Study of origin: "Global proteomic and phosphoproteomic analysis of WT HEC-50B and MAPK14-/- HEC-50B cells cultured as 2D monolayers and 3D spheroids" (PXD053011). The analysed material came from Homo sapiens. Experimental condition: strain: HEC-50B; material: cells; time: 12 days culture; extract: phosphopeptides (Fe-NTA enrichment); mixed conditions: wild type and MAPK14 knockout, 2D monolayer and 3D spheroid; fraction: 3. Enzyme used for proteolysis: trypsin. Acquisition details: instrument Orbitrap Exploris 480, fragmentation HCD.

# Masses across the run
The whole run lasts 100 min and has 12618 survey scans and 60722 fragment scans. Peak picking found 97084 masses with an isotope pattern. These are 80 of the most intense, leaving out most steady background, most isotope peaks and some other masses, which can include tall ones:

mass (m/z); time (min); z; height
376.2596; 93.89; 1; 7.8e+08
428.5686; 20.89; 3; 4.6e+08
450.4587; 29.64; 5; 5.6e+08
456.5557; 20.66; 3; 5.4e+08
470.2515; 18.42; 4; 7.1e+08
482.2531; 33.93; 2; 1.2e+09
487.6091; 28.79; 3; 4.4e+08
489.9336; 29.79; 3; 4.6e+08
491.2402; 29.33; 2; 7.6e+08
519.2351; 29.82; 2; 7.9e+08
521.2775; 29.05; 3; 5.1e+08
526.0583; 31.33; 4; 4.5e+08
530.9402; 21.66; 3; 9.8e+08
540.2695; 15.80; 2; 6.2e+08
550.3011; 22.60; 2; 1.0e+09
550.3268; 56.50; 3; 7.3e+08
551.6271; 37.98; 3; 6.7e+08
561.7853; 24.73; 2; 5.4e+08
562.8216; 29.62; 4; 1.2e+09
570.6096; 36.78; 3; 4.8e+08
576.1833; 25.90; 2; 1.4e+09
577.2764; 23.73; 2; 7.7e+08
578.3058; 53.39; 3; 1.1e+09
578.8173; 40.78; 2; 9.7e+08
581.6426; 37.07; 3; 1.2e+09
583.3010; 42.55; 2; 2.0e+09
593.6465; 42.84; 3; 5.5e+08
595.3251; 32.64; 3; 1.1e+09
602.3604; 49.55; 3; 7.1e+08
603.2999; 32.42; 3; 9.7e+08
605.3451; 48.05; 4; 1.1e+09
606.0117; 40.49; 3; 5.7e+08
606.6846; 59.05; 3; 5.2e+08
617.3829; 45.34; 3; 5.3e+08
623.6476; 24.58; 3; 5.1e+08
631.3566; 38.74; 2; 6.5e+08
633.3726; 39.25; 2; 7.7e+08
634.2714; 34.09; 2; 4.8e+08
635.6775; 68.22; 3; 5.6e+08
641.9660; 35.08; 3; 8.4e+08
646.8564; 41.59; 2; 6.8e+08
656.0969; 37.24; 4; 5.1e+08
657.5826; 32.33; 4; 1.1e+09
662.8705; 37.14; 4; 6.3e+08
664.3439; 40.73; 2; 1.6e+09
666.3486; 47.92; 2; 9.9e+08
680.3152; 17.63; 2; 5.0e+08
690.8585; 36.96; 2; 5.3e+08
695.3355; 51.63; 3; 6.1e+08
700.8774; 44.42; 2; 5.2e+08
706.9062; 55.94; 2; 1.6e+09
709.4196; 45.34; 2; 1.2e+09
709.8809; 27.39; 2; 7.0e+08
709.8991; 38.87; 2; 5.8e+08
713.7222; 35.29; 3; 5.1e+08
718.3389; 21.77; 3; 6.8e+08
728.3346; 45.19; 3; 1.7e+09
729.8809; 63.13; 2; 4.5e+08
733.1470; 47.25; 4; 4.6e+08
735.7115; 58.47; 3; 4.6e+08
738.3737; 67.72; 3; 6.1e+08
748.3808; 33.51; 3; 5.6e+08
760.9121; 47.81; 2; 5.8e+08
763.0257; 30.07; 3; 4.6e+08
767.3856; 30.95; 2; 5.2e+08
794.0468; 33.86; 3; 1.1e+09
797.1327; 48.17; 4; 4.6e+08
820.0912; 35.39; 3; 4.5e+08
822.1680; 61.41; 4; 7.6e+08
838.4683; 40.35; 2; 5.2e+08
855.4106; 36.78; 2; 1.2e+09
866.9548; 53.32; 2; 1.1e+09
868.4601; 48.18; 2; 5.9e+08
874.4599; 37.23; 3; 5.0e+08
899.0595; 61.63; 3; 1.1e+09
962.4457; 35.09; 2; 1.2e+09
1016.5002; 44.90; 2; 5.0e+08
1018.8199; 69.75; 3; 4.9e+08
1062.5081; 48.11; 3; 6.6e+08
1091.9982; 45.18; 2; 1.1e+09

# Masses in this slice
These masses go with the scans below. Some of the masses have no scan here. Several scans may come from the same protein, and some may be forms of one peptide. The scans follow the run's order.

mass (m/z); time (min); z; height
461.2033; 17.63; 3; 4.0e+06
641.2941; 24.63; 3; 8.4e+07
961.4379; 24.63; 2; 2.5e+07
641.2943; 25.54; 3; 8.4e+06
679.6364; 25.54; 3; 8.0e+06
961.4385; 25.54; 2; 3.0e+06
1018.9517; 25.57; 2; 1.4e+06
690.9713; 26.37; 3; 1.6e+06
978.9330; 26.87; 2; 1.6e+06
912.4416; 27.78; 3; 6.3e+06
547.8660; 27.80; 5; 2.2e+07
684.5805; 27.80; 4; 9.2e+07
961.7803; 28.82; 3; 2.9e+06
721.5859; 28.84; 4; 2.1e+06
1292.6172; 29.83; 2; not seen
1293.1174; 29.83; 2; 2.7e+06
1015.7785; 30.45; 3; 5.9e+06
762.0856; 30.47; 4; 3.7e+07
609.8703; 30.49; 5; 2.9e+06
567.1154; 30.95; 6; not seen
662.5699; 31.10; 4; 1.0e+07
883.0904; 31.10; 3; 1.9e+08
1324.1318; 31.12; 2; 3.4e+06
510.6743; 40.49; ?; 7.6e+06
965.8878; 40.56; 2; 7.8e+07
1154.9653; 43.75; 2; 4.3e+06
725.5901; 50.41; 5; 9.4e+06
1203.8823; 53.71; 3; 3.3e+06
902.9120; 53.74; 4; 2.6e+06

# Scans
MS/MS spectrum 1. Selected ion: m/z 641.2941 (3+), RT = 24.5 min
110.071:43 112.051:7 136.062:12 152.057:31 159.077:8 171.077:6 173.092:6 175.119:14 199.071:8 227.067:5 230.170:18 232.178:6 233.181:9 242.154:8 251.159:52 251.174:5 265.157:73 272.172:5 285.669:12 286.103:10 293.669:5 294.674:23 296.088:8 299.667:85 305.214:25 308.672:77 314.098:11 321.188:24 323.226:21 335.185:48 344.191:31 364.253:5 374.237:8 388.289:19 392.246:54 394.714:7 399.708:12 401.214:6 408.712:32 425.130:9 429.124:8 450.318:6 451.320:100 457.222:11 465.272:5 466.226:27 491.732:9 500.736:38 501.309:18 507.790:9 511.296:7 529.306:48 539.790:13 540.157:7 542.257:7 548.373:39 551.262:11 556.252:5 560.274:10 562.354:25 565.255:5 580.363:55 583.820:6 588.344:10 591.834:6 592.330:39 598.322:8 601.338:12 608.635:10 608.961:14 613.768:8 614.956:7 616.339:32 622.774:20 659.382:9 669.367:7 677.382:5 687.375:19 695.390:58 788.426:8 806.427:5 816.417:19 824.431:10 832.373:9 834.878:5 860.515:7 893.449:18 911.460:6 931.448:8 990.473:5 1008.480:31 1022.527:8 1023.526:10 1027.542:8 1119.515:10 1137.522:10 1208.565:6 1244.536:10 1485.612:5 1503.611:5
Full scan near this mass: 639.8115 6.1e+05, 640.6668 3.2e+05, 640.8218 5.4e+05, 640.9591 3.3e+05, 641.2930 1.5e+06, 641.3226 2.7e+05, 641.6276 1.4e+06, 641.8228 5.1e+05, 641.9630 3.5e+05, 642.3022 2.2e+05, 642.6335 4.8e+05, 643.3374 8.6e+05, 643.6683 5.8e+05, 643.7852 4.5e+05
Peptide matches:
- (+304.21)-SHSAEDS(+79.97)EDEK(+304.21) [0.99]
Annotation:
y1: 451.320
b3-H2O++: 299.667
b3++: 308.672
b2++: 265.157
y3: 695.390
y2: 580.363
b1: 392.246
b4-H2O++: 335.185
b2: 529.306
imm H: 110.071
b7-H3PO4++: 500.736
b3: 616.339
b5++: 408.712
b4++: 344.191
y6-H3PO4: 1008.480
b6++: 466.226
y2-H2O: 562.354
intact tag: 305.214
b9-H3PO4++: 622.774
b4: 687.375
b5: 816.417
y5-H3PO4: 893.449
a2: 501.309
b5-H2O++: 399.708
b6-H2O++: 457.222
y4: 824.431
p-H3PO4+++: 608.635
y7-H3PO4: 1137.522
a3: 588.344
b9-H3PO4: 1244.536
a4: 659.382
int SA: 159.077
b3-H2O: 598.322
b6: 931.448
a5: 788.426
b4-H2O: 669.367
b2-H2O: 511.296
y8-H3PO4: 1208.565
y3-H2O: 677.382
a1: 364.253
y4-H2O: 806.427
b8-H3PO4++: 565.255

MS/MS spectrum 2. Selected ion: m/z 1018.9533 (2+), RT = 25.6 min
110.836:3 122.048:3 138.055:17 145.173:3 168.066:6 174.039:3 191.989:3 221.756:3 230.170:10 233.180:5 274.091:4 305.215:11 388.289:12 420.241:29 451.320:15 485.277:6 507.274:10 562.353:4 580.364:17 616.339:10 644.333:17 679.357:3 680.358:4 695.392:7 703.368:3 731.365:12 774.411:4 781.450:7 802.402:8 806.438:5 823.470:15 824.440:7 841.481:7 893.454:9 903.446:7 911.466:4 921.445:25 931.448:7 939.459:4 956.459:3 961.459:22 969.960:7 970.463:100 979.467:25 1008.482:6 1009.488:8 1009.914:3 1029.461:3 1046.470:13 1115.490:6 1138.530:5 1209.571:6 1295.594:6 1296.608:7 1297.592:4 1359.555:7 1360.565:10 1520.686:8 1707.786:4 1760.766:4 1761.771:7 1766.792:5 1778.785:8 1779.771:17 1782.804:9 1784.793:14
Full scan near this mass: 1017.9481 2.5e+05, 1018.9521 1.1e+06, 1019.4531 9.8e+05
Relative to scan 1, this peptide measures about 115.03 Da heavier. The peaks in common include that scan's y1, y2, y3 and y4. Shifted by that mass: scan 1's b1 to 507.274 (b2 here), b2 to 644.333 (b3 here), b3 to 731.365 (b4 here), b4 to 802.402 (b5 here), b5 to 931.448 (b6 here).
Peptide matches:
- (+304.21)-DSHSAEDS(+79.97)EDEK(+304.21) [0.99]
Annotation:
b1: 420.241
b3: 644.333
y2: 580.364
y1: 451.320
b7: 1046.470
b4: 731.365
intact tag: 305.215
b10-H3PO4 iso1: 1360.565
a3: 616.339
b2: 507.274
y5-H3PO4: 893.454
b5: 802.402
y9-H3PO4 iso1: 1296.608
b10-H3PO4: 1359.555
p-H3PO4++: 969.960
y3: 695.392
y4: 824.440
b6: 931.448
a6: 903.446
y9-H3PO4: 1295.594
b8-H3PO4: 1115.490
y6-H3PO4: 1008.482
y2-H2O: 562.353
a5: 774.411
a4: 703.368

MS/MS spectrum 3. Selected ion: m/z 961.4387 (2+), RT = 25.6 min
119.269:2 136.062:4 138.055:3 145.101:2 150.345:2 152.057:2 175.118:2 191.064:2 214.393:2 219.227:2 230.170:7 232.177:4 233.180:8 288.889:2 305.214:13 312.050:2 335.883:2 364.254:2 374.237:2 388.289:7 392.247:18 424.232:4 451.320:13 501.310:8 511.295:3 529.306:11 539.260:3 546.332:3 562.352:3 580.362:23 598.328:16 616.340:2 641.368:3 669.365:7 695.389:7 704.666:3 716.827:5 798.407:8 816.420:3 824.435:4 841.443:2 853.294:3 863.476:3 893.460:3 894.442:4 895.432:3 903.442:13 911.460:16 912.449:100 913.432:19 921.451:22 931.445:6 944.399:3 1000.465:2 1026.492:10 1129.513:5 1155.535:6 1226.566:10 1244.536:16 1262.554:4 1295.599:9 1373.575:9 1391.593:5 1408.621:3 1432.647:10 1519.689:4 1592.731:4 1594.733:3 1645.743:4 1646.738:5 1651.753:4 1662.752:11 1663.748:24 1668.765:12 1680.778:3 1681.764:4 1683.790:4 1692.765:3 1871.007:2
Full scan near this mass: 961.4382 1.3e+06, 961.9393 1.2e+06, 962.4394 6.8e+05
Same neutral mass as scan 1, at another charge. A modification may sit on another residue here, which would move the fragments between the two sites. Shared peaks include scan 1's b1, b2, y1, y2, y3 and y4.
Peptide matches:
- (+304.21)-SHS(+79.97)AEDSEDEK(+304.21) [0.99]
Annotation:
p-H3PO4++: 912.449
y2: 580.362
b6-H3PO4: 913.432
b1: 392.247
b9-H3PO4: 1244.536
b3-H3PO4: 598.328
y5: 911.460
y1: 451.320
intact tag: 305.214
b2: 529.306
y10-H3PO4: 1432.647
y6: 1026.492
y8: 1226.566
y9-H3PO4: 1295.599
b10-H3PO4: 1373.575
b5-H3PO4: 798.407
a2: 501.310
y3: 695.389
b4-H3PO4: 669.365
y7: 1155.535
b8-H3PO4: 1129.513
y10-H3PO4++: 716.827
y4: 824.435
y5-NH3: 894.442
b2-H2O: 511.295
y5-H2O: 893.460
y2-H2O: 562.352
b7-H3PO4: 1000.465
a1: 364.254

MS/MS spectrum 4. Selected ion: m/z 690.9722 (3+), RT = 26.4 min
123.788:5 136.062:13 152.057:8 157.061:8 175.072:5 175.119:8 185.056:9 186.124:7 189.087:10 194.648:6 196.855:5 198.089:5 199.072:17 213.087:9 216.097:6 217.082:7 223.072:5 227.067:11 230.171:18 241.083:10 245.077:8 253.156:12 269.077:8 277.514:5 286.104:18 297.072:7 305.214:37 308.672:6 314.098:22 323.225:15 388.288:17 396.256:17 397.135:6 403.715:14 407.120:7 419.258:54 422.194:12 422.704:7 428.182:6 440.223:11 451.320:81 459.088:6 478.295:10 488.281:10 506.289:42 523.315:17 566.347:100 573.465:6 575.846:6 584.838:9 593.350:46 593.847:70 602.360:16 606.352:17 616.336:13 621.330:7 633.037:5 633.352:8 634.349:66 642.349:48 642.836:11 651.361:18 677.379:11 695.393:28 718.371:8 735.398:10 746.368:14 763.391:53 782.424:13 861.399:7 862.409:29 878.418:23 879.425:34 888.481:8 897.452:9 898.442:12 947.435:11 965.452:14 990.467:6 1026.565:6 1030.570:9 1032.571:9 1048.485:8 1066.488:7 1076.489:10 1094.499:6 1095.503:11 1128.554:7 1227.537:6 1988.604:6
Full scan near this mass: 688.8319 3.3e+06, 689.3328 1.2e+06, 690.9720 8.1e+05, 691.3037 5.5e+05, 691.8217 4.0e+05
Peptide matches:
- (+304.21)-NSQEDS(+79.97)EDSEDK(+304.21) [0.60]
- (+304.21)-NSQEDSEDS(+79.97)EDK(+304.21) [0.40]
Annotation for the first candidate:
y2: 566.347
y1: 451.320
b3: 634.349
b1: 419.258
b4: 763.391
b2: 506.289
intact tag: 305.214
y3: 695.393
b5: 878.418
int SE-H2O: 199.072
a3: 606.352
b4-NH3: 746.368
y4: 782.424
b3-H2O: 616.336
int ED-H2O: 227.067
y3-H2O: 677.379
y5-H2O++: 440.223
b6-H3PO4: 947.435
a2: 478.295
a4: 735.398
b7-H3PO4: 1076.489
b2-H2O: 488.281
int SE-CO: 189.087
y5: 897.452
int ED: 245.077
int SE: 217.082
b5-NH3: 861.399
int SQ: 216.097
int SQ-H2O: 198.089

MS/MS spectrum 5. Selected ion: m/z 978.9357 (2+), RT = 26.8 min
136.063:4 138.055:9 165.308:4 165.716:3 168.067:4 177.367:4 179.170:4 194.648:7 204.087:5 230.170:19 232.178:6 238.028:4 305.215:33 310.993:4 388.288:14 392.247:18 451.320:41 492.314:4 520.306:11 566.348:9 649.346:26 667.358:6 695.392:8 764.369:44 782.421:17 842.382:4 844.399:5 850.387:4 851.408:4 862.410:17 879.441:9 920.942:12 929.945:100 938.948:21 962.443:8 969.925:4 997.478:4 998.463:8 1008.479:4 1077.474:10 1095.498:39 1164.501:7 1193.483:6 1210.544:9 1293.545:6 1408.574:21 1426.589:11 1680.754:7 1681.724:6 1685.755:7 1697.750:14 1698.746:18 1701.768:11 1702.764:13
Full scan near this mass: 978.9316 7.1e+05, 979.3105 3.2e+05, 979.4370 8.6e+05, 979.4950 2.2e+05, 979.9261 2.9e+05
Peptide matches:
- (+304.21)-SQEDS(+79.97)EDSEDK(+304.21) [0.70]
- (+304.21)-SQEDSEDS(+79.97)EDK(+304.21) [0.25]
Annotation for the first candidate:
p-H3PO4++: 929.945
b4: 764.369
y1: 451.320
intact tag: 305.215
b3: 649.346
b10-H3PO4: 1408.574
b1: 392.247
y4: 782.421
b2: 520.306
b7-H3PO4: 1077.474
y2: 566.348
y5-H2O: 879.441
y8-H3PO4: 1210.544
y3: 695.392
b6-H3PO4: 962.443
b8-H3PO4: 1164.501
y7: 1193.483
b9-H3PO4: 1293.545
y6-H2O: 1008.479
p-H2O++: 969.925
a2: 492.314

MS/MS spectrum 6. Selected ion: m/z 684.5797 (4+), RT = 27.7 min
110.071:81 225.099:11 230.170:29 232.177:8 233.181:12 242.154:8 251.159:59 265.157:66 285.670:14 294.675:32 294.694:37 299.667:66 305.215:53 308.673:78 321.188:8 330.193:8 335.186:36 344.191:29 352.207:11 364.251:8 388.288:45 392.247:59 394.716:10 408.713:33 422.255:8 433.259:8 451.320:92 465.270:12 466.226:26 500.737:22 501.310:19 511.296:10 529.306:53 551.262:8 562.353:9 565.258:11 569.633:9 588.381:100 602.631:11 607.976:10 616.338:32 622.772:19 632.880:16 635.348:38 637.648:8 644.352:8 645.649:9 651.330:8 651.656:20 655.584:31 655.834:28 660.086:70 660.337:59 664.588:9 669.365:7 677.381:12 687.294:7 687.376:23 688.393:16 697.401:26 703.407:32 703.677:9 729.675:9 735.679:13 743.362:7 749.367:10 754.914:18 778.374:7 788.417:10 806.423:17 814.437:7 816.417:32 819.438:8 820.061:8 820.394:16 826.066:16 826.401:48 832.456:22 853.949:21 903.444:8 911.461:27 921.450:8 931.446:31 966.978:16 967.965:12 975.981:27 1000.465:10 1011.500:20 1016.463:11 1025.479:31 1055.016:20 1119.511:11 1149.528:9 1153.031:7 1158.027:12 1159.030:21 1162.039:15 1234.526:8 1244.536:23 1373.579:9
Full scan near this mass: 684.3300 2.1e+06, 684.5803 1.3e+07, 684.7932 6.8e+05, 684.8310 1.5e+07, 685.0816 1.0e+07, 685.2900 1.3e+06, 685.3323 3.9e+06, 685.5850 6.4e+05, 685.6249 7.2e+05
Against scan 3, the neutral mass is about 813.43 Da heavier. The peaks in common include that scan's b1, b2 and y1.
Peptide matches:
- (+304.21)-SHSAEDS(+79.97)EDEK(+304.21)EDHK(+304.21) [0.99]
Annotation:
y2: 588.381
y1: 451.320
imm H: 110.071
b3++: 308.673
p-H3PO4++++: 660.086
b3-H2O++: 299.667
b2++: 265.157
p-H3PO4++++ iso1: 660.337
b1: 392.247
b2: 529.306
intact tag: 305.215
y2++: 294.694
b4-H2O++: 335.186
b5++: 408.713
y3: 703.407
b3: 616.338
b5: 816.417
b13-H3PO4++: 1025.479
b6: 931.446
b4++: 344.191
y10-H3PO4++: 911.461
y11-H3PO4++: 975.981
b6++: 466.226
y6++: 697.401
b4: 687.376
b9-H3PO4: 1244.536
b7-H3PO4++: 500.737
y4: 832.456
y9-H3PO4++: 853.949
y12-H3PO4++: 1011.500
y13-H3PO4++: 1055.016
a2: 501.310
b9-H3PO4++: 622.772
y7++: 754.914
int EDEK(+304.21): 806.423
y6-H2O++: 688.393
y5++: 632.880
int DEK(+304.21): 677.381
b12-H3PO4++: 967.965
y6+++: 465.270
int HS: 225.099
y3++: 352.207
b8-H3PO4++: 565.258
y11-NH3++: 1016.463
b7-H3PO4: 1000.465
a5: 788.417
b2-H2O: 511.296
b10-H3PO4: 1373.579
int EK(+304.21): 562.353
y8++: 819.438
b11-H3PO4++: 903.444
y5+++: 422.255
a1: 364.251
y4-H2O: 814.437
b4-H2O: 669.365
b10-H3PO4++: 687.294

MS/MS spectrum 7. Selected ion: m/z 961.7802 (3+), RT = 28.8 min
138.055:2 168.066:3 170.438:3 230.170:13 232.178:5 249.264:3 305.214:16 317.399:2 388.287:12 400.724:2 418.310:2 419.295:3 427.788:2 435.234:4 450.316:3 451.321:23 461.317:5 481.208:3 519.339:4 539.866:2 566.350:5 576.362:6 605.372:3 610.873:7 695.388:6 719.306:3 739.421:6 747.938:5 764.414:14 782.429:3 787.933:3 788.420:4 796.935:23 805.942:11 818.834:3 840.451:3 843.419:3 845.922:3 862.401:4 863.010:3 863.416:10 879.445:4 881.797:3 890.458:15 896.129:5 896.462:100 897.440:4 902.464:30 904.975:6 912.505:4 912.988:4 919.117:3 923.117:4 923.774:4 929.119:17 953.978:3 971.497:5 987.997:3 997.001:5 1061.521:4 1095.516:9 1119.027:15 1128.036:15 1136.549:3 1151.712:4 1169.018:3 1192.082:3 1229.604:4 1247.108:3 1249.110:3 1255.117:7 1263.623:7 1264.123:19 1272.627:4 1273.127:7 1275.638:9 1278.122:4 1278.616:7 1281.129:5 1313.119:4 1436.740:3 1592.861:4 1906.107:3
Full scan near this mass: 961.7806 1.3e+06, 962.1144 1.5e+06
Peptide matches:
- (+304.21)-RSGK(+304.21)NS(+79.97)QEDSEDS(+79.97)EDK(+304.21) [0.99]
Annotation:
b9-H3PO4++: 796.935
y1: 451.321
p-H3PO4+++: 929.119
intact tag: 305.214
y4-H3PO4: 764.414
y7-H3PO4: 1095.516
b6-H3PO4++: 610.873
b11-H3PO4++: 904.975
y3: 695.388
b5++: 576.362
b8-H3PO4++: 739.421
b1: 461.317
y2: 566.350
b9-H3PO4: 1592.861
y4: 862.401
b4++: 519.339
b5: 1151.712
b8++: 788.420
y5-H3PO4: 879.445
b10-H3PO4++: 840.451
b11++: 953.978
b9++: 845.922
b3: 605.372

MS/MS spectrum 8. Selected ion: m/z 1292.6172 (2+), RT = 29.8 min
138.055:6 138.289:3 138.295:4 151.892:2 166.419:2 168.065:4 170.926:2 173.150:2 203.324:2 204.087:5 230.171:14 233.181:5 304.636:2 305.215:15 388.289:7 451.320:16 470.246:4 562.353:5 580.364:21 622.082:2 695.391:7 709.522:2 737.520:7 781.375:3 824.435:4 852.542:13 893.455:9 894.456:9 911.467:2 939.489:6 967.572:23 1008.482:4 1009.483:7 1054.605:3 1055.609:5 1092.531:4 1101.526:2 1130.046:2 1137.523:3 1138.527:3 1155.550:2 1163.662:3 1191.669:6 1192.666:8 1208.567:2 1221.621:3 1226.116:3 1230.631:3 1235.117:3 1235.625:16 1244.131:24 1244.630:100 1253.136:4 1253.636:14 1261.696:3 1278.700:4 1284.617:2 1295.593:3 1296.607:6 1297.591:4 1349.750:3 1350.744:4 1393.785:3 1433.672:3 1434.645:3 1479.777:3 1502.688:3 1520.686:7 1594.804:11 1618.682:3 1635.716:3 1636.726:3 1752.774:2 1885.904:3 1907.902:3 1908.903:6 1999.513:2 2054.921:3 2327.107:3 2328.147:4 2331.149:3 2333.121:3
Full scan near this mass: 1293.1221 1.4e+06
Compared with scan 2, the neutral mass is about 547.33 Da heavier. Recurring here: that scan's y1, y2, y3 and y4. Moved by the same mass: that scan's b1 to 967.572 (b3 here), b2 to 1054.605 (b4 here), b3 to 1191.669 (b5 here), b4 to 1278.700 (b6 here).
Peptide matches:
- (+304.21)-K(+304.21)DDSHSAEDS(+79.97)EDEK(+304.21) [0.98]
Annotation:
b3: 967.572
y2: 580.364
y1: 451.320
intact tag: 305.215
b2: 852.542
y5-H3PO4 iso1: 894.456
y5-H3PO4: 893.455
b5 iso1: 1192.666
y3: 695.391
b1: 737.520
b5: 1191.669
y2-H2O: 562.353
b6: 1278.700
y6-H3PO4: 1008.482
y4: 824.435
b4: 1054.605
a5: 1163.662
y9-H3PO4: 1295.593
y7-H3PO4 iso1: 1138.527
y7-H3PO4: 1137.523
a1: 709.522
y8-H3PO4: 1208.567

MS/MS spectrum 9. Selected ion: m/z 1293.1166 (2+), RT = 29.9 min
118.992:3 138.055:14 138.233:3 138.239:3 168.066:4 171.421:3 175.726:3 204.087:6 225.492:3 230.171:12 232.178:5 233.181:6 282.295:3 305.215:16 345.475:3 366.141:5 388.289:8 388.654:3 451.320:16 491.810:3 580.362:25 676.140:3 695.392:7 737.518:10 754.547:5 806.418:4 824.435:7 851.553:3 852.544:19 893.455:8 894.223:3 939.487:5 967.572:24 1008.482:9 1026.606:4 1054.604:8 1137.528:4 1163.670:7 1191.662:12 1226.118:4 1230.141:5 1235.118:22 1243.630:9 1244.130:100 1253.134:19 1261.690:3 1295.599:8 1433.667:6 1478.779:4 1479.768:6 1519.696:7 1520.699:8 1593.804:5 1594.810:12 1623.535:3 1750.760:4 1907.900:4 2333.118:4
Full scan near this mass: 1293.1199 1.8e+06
Peptide matches:
- (+304.21)-K(+304.21)DDSHSAEDS(+79.97)EDEK(+304.21) as its M+1 isotope [0.99]
Annotation:
p-H3PO4++ iso1: 1244.130
y2: 580.362
b3: 967.572
b2: 852.544
intact tag: 305.215
y1: 451.320
b5: 1191.662
b9 iso1: 1594.810
b1: 737.518
y6-H3PO4: 1008.482
p-H3PO4++: 1243.630
y5-H3PO4: 893.455
y11-H3PO4 iso1: 1520.699
y9-H3PO4: 1295.599
b4: 1054.604
a5: 1163.670
y4: 824.435
y3: 695.392
y11-H3PO4: 1519.696
b9: 1593.804
b8: 1478.779
y7-H3PO4: 1137.528
a4: 1026.606
y4-H2O: 806.418

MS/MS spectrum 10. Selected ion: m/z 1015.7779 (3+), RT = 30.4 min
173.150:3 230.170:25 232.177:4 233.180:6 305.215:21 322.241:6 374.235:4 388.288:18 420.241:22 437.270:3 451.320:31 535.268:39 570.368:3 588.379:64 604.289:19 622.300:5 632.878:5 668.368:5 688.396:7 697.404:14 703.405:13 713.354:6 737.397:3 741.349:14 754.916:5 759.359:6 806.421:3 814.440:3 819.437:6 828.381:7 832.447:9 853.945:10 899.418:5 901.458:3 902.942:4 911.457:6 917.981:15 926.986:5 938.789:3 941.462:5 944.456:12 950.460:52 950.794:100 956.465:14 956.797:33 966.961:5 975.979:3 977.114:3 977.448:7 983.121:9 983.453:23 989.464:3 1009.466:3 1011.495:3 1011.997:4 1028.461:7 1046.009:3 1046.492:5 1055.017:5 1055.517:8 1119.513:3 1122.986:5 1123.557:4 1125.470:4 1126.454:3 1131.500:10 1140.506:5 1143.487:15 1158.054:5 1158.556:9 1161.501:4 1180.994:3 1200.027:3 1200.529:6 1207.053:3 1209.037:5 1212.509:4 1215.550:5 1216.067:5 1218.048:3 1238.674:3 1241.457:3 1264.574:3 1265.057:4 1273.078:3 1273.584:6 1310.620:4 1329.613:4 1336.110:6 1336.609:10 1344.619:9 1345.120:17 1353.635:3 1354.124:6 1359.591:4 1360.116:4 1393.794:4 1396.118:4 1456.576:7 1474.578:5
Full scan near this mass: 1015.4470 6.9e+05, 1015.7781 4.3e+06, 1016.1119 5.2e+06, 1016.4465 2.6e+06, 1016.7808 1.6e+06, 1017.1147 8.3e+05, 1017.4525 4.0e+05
Compared with scan 6, this peptide measures about 310.02 Da heavier. Shared peaks include that scan's y1, y2, y3, y4, y5++, y6++, y7++ and y8++. Shifted by that mass: scan 6's b6 to 1241.457 (b8 here).
Peptide matches:
- (+304.21)-DDSHS(+79.97)AEDS(+79.97)EDEK(+304.21)EDHK(+304.21) [0.95]
Annotation:
y2: 588.379
b2: 535.268
y1: 451.320
p-H3PO4+++ iso1: 983.453
b1: 420.241
intact tag: 305.215
b3-H2O: 604.289
b8-H3PO4: 1143.487
y6++: 697.404
b4-H2O: 741.349
y3: 703.405
y9-H3PO4++: 853.945
p-H3PO4+++: 983.121
y4: 832.447
b5-H3PO4: 828.381
y6-H2O++: 688.396
b7-H3PO4: 1028.461
b4: 759.359
y8++: 819.437
y10-H3PO4++: 911.457
b6-H3PO4: 899.418
y5++: 632.878
b3: 622.300
y7++: 754.916
y12-H3PO4++ iso1: 1011.997
y14++: 1212.509
y9++: 902.942
y6: 1393.794
y15-H3PO4++: 1207.053
y4-H2O: 814.440
y2-H2O: 570.368
b8: 1241.457
int EDEK(+304.21): 806.421
y12-H3PO4++: 1011.495
y11-H3PO4++: 975.979

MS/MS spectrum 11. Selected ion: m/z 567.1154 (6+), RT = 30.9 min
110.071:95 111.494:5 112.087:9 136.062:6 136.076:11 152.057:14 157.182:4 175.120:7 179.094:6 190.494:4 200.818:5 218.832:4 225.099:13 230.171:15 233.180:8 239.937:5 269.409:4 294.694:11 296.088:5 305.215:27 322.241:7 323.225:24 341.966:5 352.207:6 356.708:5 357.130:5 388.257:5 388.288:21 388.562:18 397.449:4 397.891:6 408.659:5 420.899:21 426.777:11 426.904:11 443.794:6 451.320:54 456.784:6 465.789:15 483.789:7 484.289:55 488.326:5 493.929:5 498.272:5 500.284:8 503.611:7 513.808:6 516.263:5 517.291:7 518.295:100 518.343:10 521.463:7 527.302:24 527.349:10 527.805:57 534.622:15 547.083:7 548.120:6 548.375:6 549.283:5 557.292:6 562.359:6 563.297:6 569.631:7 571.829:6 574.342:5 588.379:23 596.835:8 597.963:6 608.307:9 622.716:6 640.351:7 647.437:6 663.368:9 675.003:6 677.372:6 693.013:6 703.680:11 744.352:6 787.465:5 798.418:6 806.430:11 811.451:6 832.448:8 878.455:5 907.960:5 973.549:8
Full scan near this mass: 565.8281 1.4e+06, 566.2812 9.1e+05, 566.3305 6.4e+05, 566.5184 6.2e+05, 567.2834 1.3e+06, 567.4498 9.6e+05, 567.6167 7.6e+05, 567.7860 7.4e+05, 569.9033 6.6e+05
Against scan 10, the neutral mass is about 352.34 Da heavier. Shared peaks include scan 10's y1, y2 and y4.
Peptide matches:
- (+304.21)-K(+304.21)DDSHS(+79.97)AEDSEDEK(+304.21)EDHK(+304.21) [0.65]
- (+304.21)-K(+304.21)DDSHSAEDS(+79.97)EDEK(+304.21)EDHK(+304.21) [0.30]
Annotation for the first candidate:
imm H: 110.071
b4++: 527.805
b3++: 484.289
y1: 451.320
intact tag: 305.215
y2: 588.379
b2++: 426.777
y2++: 294.694
y4: 832.448
y7+++: 503.611
b5+++: 397.891
y3++: 352.207

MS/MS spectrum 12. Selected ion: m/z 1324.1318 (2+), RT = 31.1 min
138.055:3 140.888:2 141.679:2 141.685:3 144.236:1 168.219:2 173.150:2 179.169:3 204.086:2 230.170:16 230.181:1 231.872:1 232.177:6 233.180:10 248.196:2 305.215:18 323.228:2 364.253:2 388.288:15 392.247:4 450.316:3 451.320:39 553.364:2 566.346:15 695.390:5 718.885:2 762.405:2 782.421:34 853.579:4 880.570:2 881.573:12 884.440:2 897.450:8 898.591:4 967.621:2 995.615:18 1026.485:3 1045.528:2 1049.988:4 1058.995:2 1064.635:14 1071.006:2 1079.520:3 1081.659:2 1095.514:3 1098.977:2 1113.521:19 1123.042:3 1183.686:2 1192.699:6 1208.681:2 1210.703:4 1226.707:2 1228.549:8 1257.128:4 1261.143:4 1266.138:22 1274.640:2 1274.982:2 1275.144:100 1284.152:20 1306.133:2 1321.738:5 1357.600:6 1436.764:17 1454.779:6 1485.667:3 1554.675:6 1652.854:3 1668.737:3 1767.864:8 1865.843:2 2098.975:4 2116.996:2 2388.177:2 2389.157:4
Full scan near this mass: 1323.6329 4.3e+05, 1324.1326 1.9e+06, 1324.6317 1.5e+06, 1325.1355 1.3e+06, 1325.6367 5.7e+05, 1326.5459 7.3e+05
Against scan 7, the neutral mass is about 236.07 Da lighter. Recurring here: scan 7's y1, y2 and y3.
Peptide matches:
- (+304.21)-SGK(+304.21)NS(+79.97)QEDSEDSEDK(+304.21) [0.99]
Annotation:
p-H3PO4++: 1275.144
y1: 451.320
y4: 782.421
y7: 1113.521
intact tag: 305.215
b4: 995.615
b8-H3PO4: 1436.764
y2: 566.346
b5-H3PO4: 1064.635
b3: 881.573
y8: 1228.549
y5: 897.450
b11-H3PO4: 1767.864
y11-H3PO4: 1554.675
y9: 1357.600
b6-H3PO4: 1192.699
b7-H3PO4: 1321.738
y3: 695.390
a3: 853.579
b1: 392.247
b14-H3PO4++: 1049.988
b14-H3PO4: 2098.975
y7-H2O: 1095.514
y6: 1026.485
y14-H3PO4++: 1079.520
b10-H3PO4: 1652.854
y10: 1485.667
b11: 1865.843
b8-H3PO4++: 718.885
b11-H3PO4++: 884.440
b14++: 1098.977
a4: 967.621
b9-H3PO4++: 762.405
a1: 364.253

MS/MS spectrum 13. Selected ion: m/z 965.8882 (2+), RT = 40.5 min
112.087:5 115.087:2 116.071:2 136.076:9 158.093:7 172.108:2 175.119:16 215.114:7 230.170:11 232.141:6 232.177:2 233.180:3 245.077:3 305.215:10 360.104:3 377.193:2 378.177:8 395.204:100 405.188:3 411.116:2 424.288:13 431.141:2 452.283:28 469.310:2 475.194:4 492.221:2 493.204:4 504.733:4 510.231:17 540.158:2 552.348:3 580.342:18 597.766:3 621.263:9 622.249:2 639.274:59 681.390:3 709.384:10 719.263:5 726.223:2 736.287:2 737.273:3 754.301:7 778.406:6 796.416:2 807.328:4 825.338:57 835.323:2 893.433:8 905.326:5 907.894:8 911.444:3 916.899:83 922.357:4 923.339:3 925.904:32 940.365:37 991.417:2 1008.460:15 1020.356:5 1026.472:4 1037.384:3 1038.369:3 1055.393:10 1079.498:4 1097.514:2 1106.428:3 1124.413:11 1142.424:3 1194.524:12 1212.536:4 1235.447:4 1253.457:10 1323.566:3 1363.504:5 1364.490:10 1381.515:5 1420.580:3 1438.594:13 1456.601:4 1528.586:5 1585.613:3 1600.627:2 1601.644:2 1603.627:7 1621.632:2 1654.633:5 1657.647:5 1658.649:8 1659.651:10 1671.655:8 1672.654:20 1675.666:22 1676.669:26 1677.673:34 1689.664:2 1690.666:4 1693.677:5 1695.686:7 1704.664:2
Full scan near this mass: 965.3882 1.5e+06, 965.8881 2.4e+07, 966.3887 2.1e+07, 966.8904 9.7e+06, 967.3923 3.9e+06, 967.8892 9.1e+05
Peptide matches:
- (+304.21)-FQES(+79.97)DDADEDYGR [0.99]
Annotation:
y3: 395.204
p-H3PO4++: 916.899
y5: 639.274
y7: 825.338
y8: 940.365
b1: 452.283
b2: 580.342
y4: 510.231
y1: 175.119
b6-H3PO4: 1008.460
b10-H3PO4: 1438.594
a1: 424.288
b8-H3PO4: 1194.524
y10-H3PO4: 1124.413
y11-H3PO4: 1253.457
intact tag: 305.215
y9: 1055.393
b3: 709.384
imm Y: 136.076
y5-H2O: 621.263
y3-NH3: 378.177
b5-H3PO4: 893.433
y6: 754.301
y1-NH3: 158.093
y2-NH3: 215.114
b4-H3PO4: 778.406
y2: 232.141
imm R-NH3: 112.087
y12-H3PO4: 1381.515
y8-H2O: 922.357
y7-H2O: 807.328
y4-NH3: 493.204
b7-H3PO4: 1079.498
a3: 681.390
y9-H2O: 1037.384
a2: 552.348
b9-H3PO4: 1323.566
y6-NH3: 737.273
int DE: 245.077
y8-NH3: 923.339
b6: 1106.428
int DED: 360.104
y9-NH3: 1038.369
y5-NH3: 622.249
int DADE: 431.141
y4-H2O: 492.221
b11-H3PO4: 1601.644
y3-H2O: 377.193
b5: 991.417
y6-H2O: 736.287

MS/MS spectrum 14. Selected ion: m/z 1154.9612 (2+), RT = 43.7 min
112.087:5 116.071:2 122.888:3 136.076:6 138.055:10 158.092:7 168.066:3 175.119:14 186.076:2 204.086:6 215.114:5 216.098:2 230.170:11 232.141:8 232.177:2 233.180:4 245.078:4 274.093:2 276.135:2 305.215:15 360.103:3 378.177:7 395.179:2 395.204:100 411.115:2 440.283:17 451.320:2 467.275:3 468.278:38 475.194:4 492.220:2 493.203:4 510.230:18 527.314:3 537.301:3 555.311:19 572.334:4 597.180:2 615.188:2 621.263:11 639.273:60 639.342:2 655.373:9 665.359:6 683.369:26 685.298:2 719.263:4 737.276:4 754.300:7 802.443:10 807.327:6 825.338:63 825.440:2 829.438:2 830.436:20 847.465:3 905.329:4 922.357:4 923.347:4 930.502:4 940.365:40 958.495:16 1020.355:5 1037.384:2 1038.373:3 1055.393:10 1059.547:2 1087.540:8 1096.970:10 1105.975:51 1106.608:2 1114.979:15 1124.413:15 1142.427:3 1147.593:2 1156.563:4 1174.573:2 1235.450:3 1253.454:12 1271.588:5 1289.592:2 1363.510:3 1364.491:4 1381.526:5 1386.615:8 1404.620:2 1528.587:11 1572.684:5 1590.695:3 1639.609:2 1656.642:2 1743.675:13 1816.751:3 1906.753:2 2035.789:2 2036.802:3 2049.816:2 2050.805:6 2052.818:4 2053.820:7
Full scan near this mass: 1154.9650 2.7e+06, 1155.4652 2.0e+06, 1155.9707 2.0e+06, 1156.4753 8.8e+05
Relative to scan 13, this peptide measures about 378.15 Da heavier. The peaks in common include that scan's y2, y3, y4, y5, y6, y7, y8 and y9. Shifted by that mass: that scan's b1 to 830.436 (b4 here), b2 to 958.495 (b5 here), b3 to 1087.540 (b6 here).
Peptide matches:
- (+304.21)-YSQFQES(+79.97)DDADEDYGR [0.99]
Annotation:
y3: 395.204
y7: 825.338
y5: 639.273
p-H3PO4++: 1105.975
y8: 940.365
b1: 468.278
b3: 683.369
b4: 830.436
b2: 555.311
y4: 510.230
a1: 440.283
b5: 958.495
intact tag: 305.215
y10-H3PO4: 1124.413
y1: 175.119
y15-H3PO4: 1743.675
y11-H3PO4: 1253.454
y5-H2O: 621.263
y13-H3PO4: 1528.587
y9: 1055.393
a4: 802.443
a3: 655.373
b9-H3PO4: 1386.615
b6: 1087.540
y2: 232.141
y6: 754.300
y3-NH3: 378.177
y1-NH3: 158.092
b3-H2O: 665.359
y7-H2O: 807.327
imm Y: 136.076
b8-H3PO4: 1271.588
y2-NH3: 215.114
imm R-NH3: 112.087
y12-H3PO4: 1381.526
b11-H3PO4: 1572.684
b7-H3PO4: 1156.563
a5: 930.502
y6-NH3: 737.276
y8-H2O: 922.357
y8-NH3: 923.347
y4-NH3: 493.203
int DE: 245.078
a2: 527.314
y9-NH3: 1038.373
b13-H3PO4: 1816.751
b2-H2O: 537.301
int DED: 360.103
y4-H2O: 492.220
y14-H3PO4: 1656.642
a6: 1059.547
int QF: 276.135
int SQ: 216.098
y9-H2O: 1037.384

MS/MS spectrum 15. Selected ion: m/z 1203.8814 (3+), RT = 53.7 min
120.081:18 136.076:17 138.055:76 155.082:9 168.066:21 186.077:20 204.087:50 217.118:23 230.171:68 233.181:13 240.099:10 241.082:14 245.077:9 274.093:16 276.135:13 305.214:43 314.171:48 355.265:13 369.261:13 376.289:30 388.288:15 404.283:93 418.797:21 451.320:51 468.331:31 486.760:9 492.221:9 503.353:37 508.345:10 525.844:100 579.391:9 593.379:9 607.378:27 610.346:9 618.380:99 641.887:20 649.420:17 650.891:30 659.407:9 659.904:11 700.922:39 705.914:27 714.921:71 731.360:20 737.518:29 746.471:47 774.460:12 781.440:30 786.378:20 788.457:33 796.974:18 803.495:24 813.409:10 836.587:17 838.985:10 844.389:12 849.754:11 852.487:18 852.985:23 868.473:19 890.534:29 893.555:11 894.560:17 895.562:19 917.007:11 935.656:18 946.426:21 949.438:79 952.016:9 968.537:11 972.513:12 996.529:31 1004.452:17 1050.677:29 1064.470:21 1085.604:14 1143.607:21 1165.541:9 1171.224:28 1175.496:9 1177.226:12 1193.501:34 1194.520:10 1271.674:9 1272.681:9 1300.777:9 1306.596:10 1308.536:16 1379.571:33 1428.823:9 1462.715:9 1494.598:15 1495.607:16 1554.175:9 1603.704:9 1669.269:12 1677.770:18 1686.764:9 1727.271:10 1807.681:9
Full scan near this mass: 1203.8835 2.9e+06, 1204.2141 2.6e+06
Peptide matches:
- (+304.21)-VVDYSQFQESDDADEDY(+79.97)GRDSGPPTK(+304.21) as its M+1 isotope [0.80]
- (+304.21)-VVDYSQFQES(+79.97)DDADEDYGRDSGPPTK(+304.21) as its M+1 isotope [0.10]
- (+304.21)-VVDYSQFQESDDADEDYGRDS(+79.97)GPPTK(+304.21) as its M+1 isotope [0.05]
Annotation for the first candidate:
b3: 618.380
b1: 404.283
y1: 451.320
y4: 746.471
intact tag: 305.214
b2: 503.353
b6: 996.529
b4: 781.440
a1: 376.289
y6: 890.534
y5: 803.495
b7: 1143.607
y14++: 946.426
y10++: 731.360
b5: 868.473
imm F: 120.081
y3: 649.420
imm Y: 136.076
y12-H2O++: 844.389
a6: 968.537
b8 iso1: 1272.681
b8: 1271.674

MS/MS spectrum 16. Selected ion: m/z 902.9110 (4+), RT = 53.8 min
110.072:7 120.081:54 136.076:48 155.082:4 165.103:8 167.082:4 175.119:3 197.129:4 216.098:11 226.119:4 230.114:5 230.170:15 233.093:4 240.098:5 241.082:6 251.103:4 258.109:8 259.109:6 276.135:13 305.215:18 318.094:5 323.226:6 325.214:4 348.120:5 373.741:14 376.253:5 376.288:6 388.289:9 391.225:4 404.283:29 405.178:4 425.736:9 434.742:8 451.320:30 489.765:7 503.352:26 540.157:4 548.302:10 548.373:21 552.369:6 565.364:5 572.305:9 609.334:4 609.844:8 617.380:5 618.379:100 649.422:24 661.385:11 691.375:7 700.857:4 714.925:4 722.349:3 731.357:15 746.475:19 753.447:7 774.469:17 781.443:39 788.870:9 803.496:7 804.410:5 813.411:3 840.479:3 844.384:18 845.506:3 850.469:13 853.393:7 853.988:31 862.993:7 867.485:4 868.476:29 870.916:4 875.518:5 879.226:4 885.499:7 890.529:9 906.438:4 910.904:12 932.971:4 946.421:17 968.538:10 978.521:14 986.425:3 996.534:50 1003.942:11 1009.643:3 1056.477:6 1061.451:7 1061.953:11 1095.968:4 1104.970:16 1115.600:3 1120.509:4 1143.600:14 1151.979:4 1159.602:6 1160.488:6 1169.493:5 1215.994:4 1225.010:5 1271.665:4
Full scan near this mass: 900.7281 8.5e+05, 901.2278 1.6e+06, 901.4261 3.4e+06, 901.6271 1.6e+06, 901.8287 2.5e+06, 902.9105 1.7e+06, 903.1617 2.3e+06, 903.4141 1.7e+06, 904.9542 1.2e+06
Peptide matches:
- (+304.21)-VVDYSQFQESDDADEDY(+79.97)GRDSGPPTK(+304.21) [0.98]
Annotation:
b3: 618.379
imm F: 120.081
b6: 996.534
imm Y: 136.076
b4: 781.443
y1: 451.320
b1: 404.283
b5: 868.476
b2: 503.352
y3: 649.422
y4: 746.475
intact tag: 305.215
y12-H2O++: 844.384
y14++: 946.421
y17++: 1104.970
y10++: 731.357
b6-H2O: 978.521
b7: 1143.600
y4++: 373.741
b5-H2O: 850.469
int QF: 276.135
y13++: 910.904
y16++ iso1: 1061.953
int SQ: 216.098
y15++: 1003.942
a6: 968.538
y11++: 788.870
y6: 890.529
int QE: 258.109
y9++: 609.844
a4: 753.447
y16++: 1061.451
y5: 803.496
y12++: 853.393
y2: 552.369
y18-H2O++: 1160.488
a1: 376.288
y19-NH3++: 1225.010
y18++: 1169.493
int SDD: 318.094
int QE-CO: 230.114
int QE-H2O: 240.098
b8: 1271.665
y3++: 325.214
int GP: 155.082
int YS-H2O: 233.093
int YS: 251.103
y17-H2O++: 1095.968
int FQE: 405.178
y10-H2O++: 722.349
a5: 840.479
a7: 1115.600

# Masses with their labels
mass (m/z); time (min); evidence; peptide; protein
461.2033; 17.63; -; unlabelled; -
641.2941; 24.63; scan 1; (+304.21)-SHSAEDS(+79.97)EDEK(+304.21); NUCKS1
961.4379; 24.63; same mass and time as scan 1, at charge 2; (+304.21)-SHSAEDS(+79.97)EDEK(+304.21); NUCKS1
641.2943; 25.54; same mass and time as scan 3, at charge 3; (+304.21)-SHS(+79.97)AEDSEDEK(+304.21); NUCKS1
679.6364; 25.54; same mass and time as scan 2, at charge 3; (+304.21)-DSHSAEDS(+79.97)EDEK(+304.21); NUCKS1
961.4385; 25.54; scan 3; (+304.21)-SHS(+79.97)AEDSEDEK(+304.21); NUCKS1
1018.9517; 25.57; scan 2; (+304.21)-DSHSAEDS(+79.97)EDEK(+304.21); NUCKS1
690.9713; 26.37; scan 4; (+304.21)-NSQEDS(+79.97)EDSEDK(+304.21) (site uncertain); NUCKS1
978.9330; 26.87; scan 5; (+304.21)-SQEDS(+79.97)EDSEDK(+304.21) (site uncertain); NUCKS1
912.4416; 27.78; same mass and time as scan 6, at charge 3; (+304.21)-SHSAEDS(+79.97)EDEK(+304.21)EDHK(+304.21); NUCKS1
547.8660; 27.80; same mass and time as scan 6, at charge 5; (+304.21)-SHSAEDS(+79.97)EDEK(+304.21)EDHK(+304.21); NUCKS1
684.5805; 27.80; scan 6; (+304.21)-SHSAEDS(+79.97)EDEK(+304.21)EDHK(+304.21); NUCKS1
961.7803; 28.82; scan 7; (+304.21)-RSGK(+304.21)NS(+79.97)QEDSEDS(+79.97)EDK(+304.21); NUCKS1
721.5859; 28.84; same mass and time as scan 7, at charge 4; (+304.21)-RSGK(+304.21)NS(+79.97)QEDSEDS(+79.97)EDK(+304.21); NUCKS1
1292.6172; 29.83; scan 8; (+304.21)-K(+304.21)DDSHSAEDS(+79.97)EDEK(+304.21); NUCKS1
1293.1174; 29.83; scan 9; (+304.21)-K(+304.21)DDSHSAEDS(+79.97)EDEK(+304.21) as its M+1 isotope; NUCKS1
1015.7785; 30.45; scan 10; (+304.21)-DDSHS(+79.97)AEDS(+79.97)EDEK(+304.21)EDHK(+304.21); NUCKS1
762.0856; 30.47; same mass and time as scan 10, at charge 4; (+304.21)-DDSHS(+79.97)AEDS(+79.97)EDEK(+304.21)EDHK(+304.21); NUCKS1
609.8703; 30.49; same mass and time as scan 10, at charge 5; (+304.21)-DDSHS(+79.97)AEDS(+79.97)EDEK(+304.21)EDHK(+304.21); NUCKS1
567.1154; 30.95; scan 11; (+304.21)-K(+304.21)DDSHS(+79.97)AEDSEDEK(+304.21)EDHK(+304.21) (site uncertain); NUCKS1
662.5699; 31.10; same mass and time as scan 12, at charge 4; (+304.21)-SGK(+304.21)NS(+79.97)QEDSEDSEDK(+304.21); NUCKS1
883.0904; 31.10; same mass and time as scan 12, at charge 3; (+304.21)-SGK(+304.21)NS(+79.97)QEDSEDSEDK(+304.21); NUCKS1
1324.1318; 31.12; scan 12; (+304.21)-SGK(+304.21)NS(+79.97)QEDSEDSEDK(+304.21); NUCKS1
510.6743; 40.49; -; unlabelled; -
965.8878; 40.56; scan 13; (+304.21)-FQES(+79.97)DDADEDYGR; NUCKS1
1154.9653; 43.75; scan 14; (+304.21)-YSQFQES(+79.97)DDADEDYGR; NUCKS1
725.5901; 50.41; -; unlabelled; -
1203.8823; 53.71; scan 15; (+304.21)-VVDYSQFQESDDADEDY(+79.97)GRDSGPPTK(+304.21) as its M+1 isotope (site uncertain); NUCKS1
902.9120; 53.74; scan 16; (+304.21)-VVDYSQFQESDDADEDY(+79.97)GRDSGPPTK(+304.21); NUCKS1

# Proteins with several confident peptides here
- Scans 1, 2, 3, 4, 5, 6, 7, 8, 9, 10, 11, 12, 13, 14, 15 and 16: 13 peptides of Nuclear ubiquitous casein and cyclin-dependent kinase substrate 1 (NUCKS1, Q9H1E3). These scans cover residues 10-35, 49-64 and 70-87 of its 243 residues.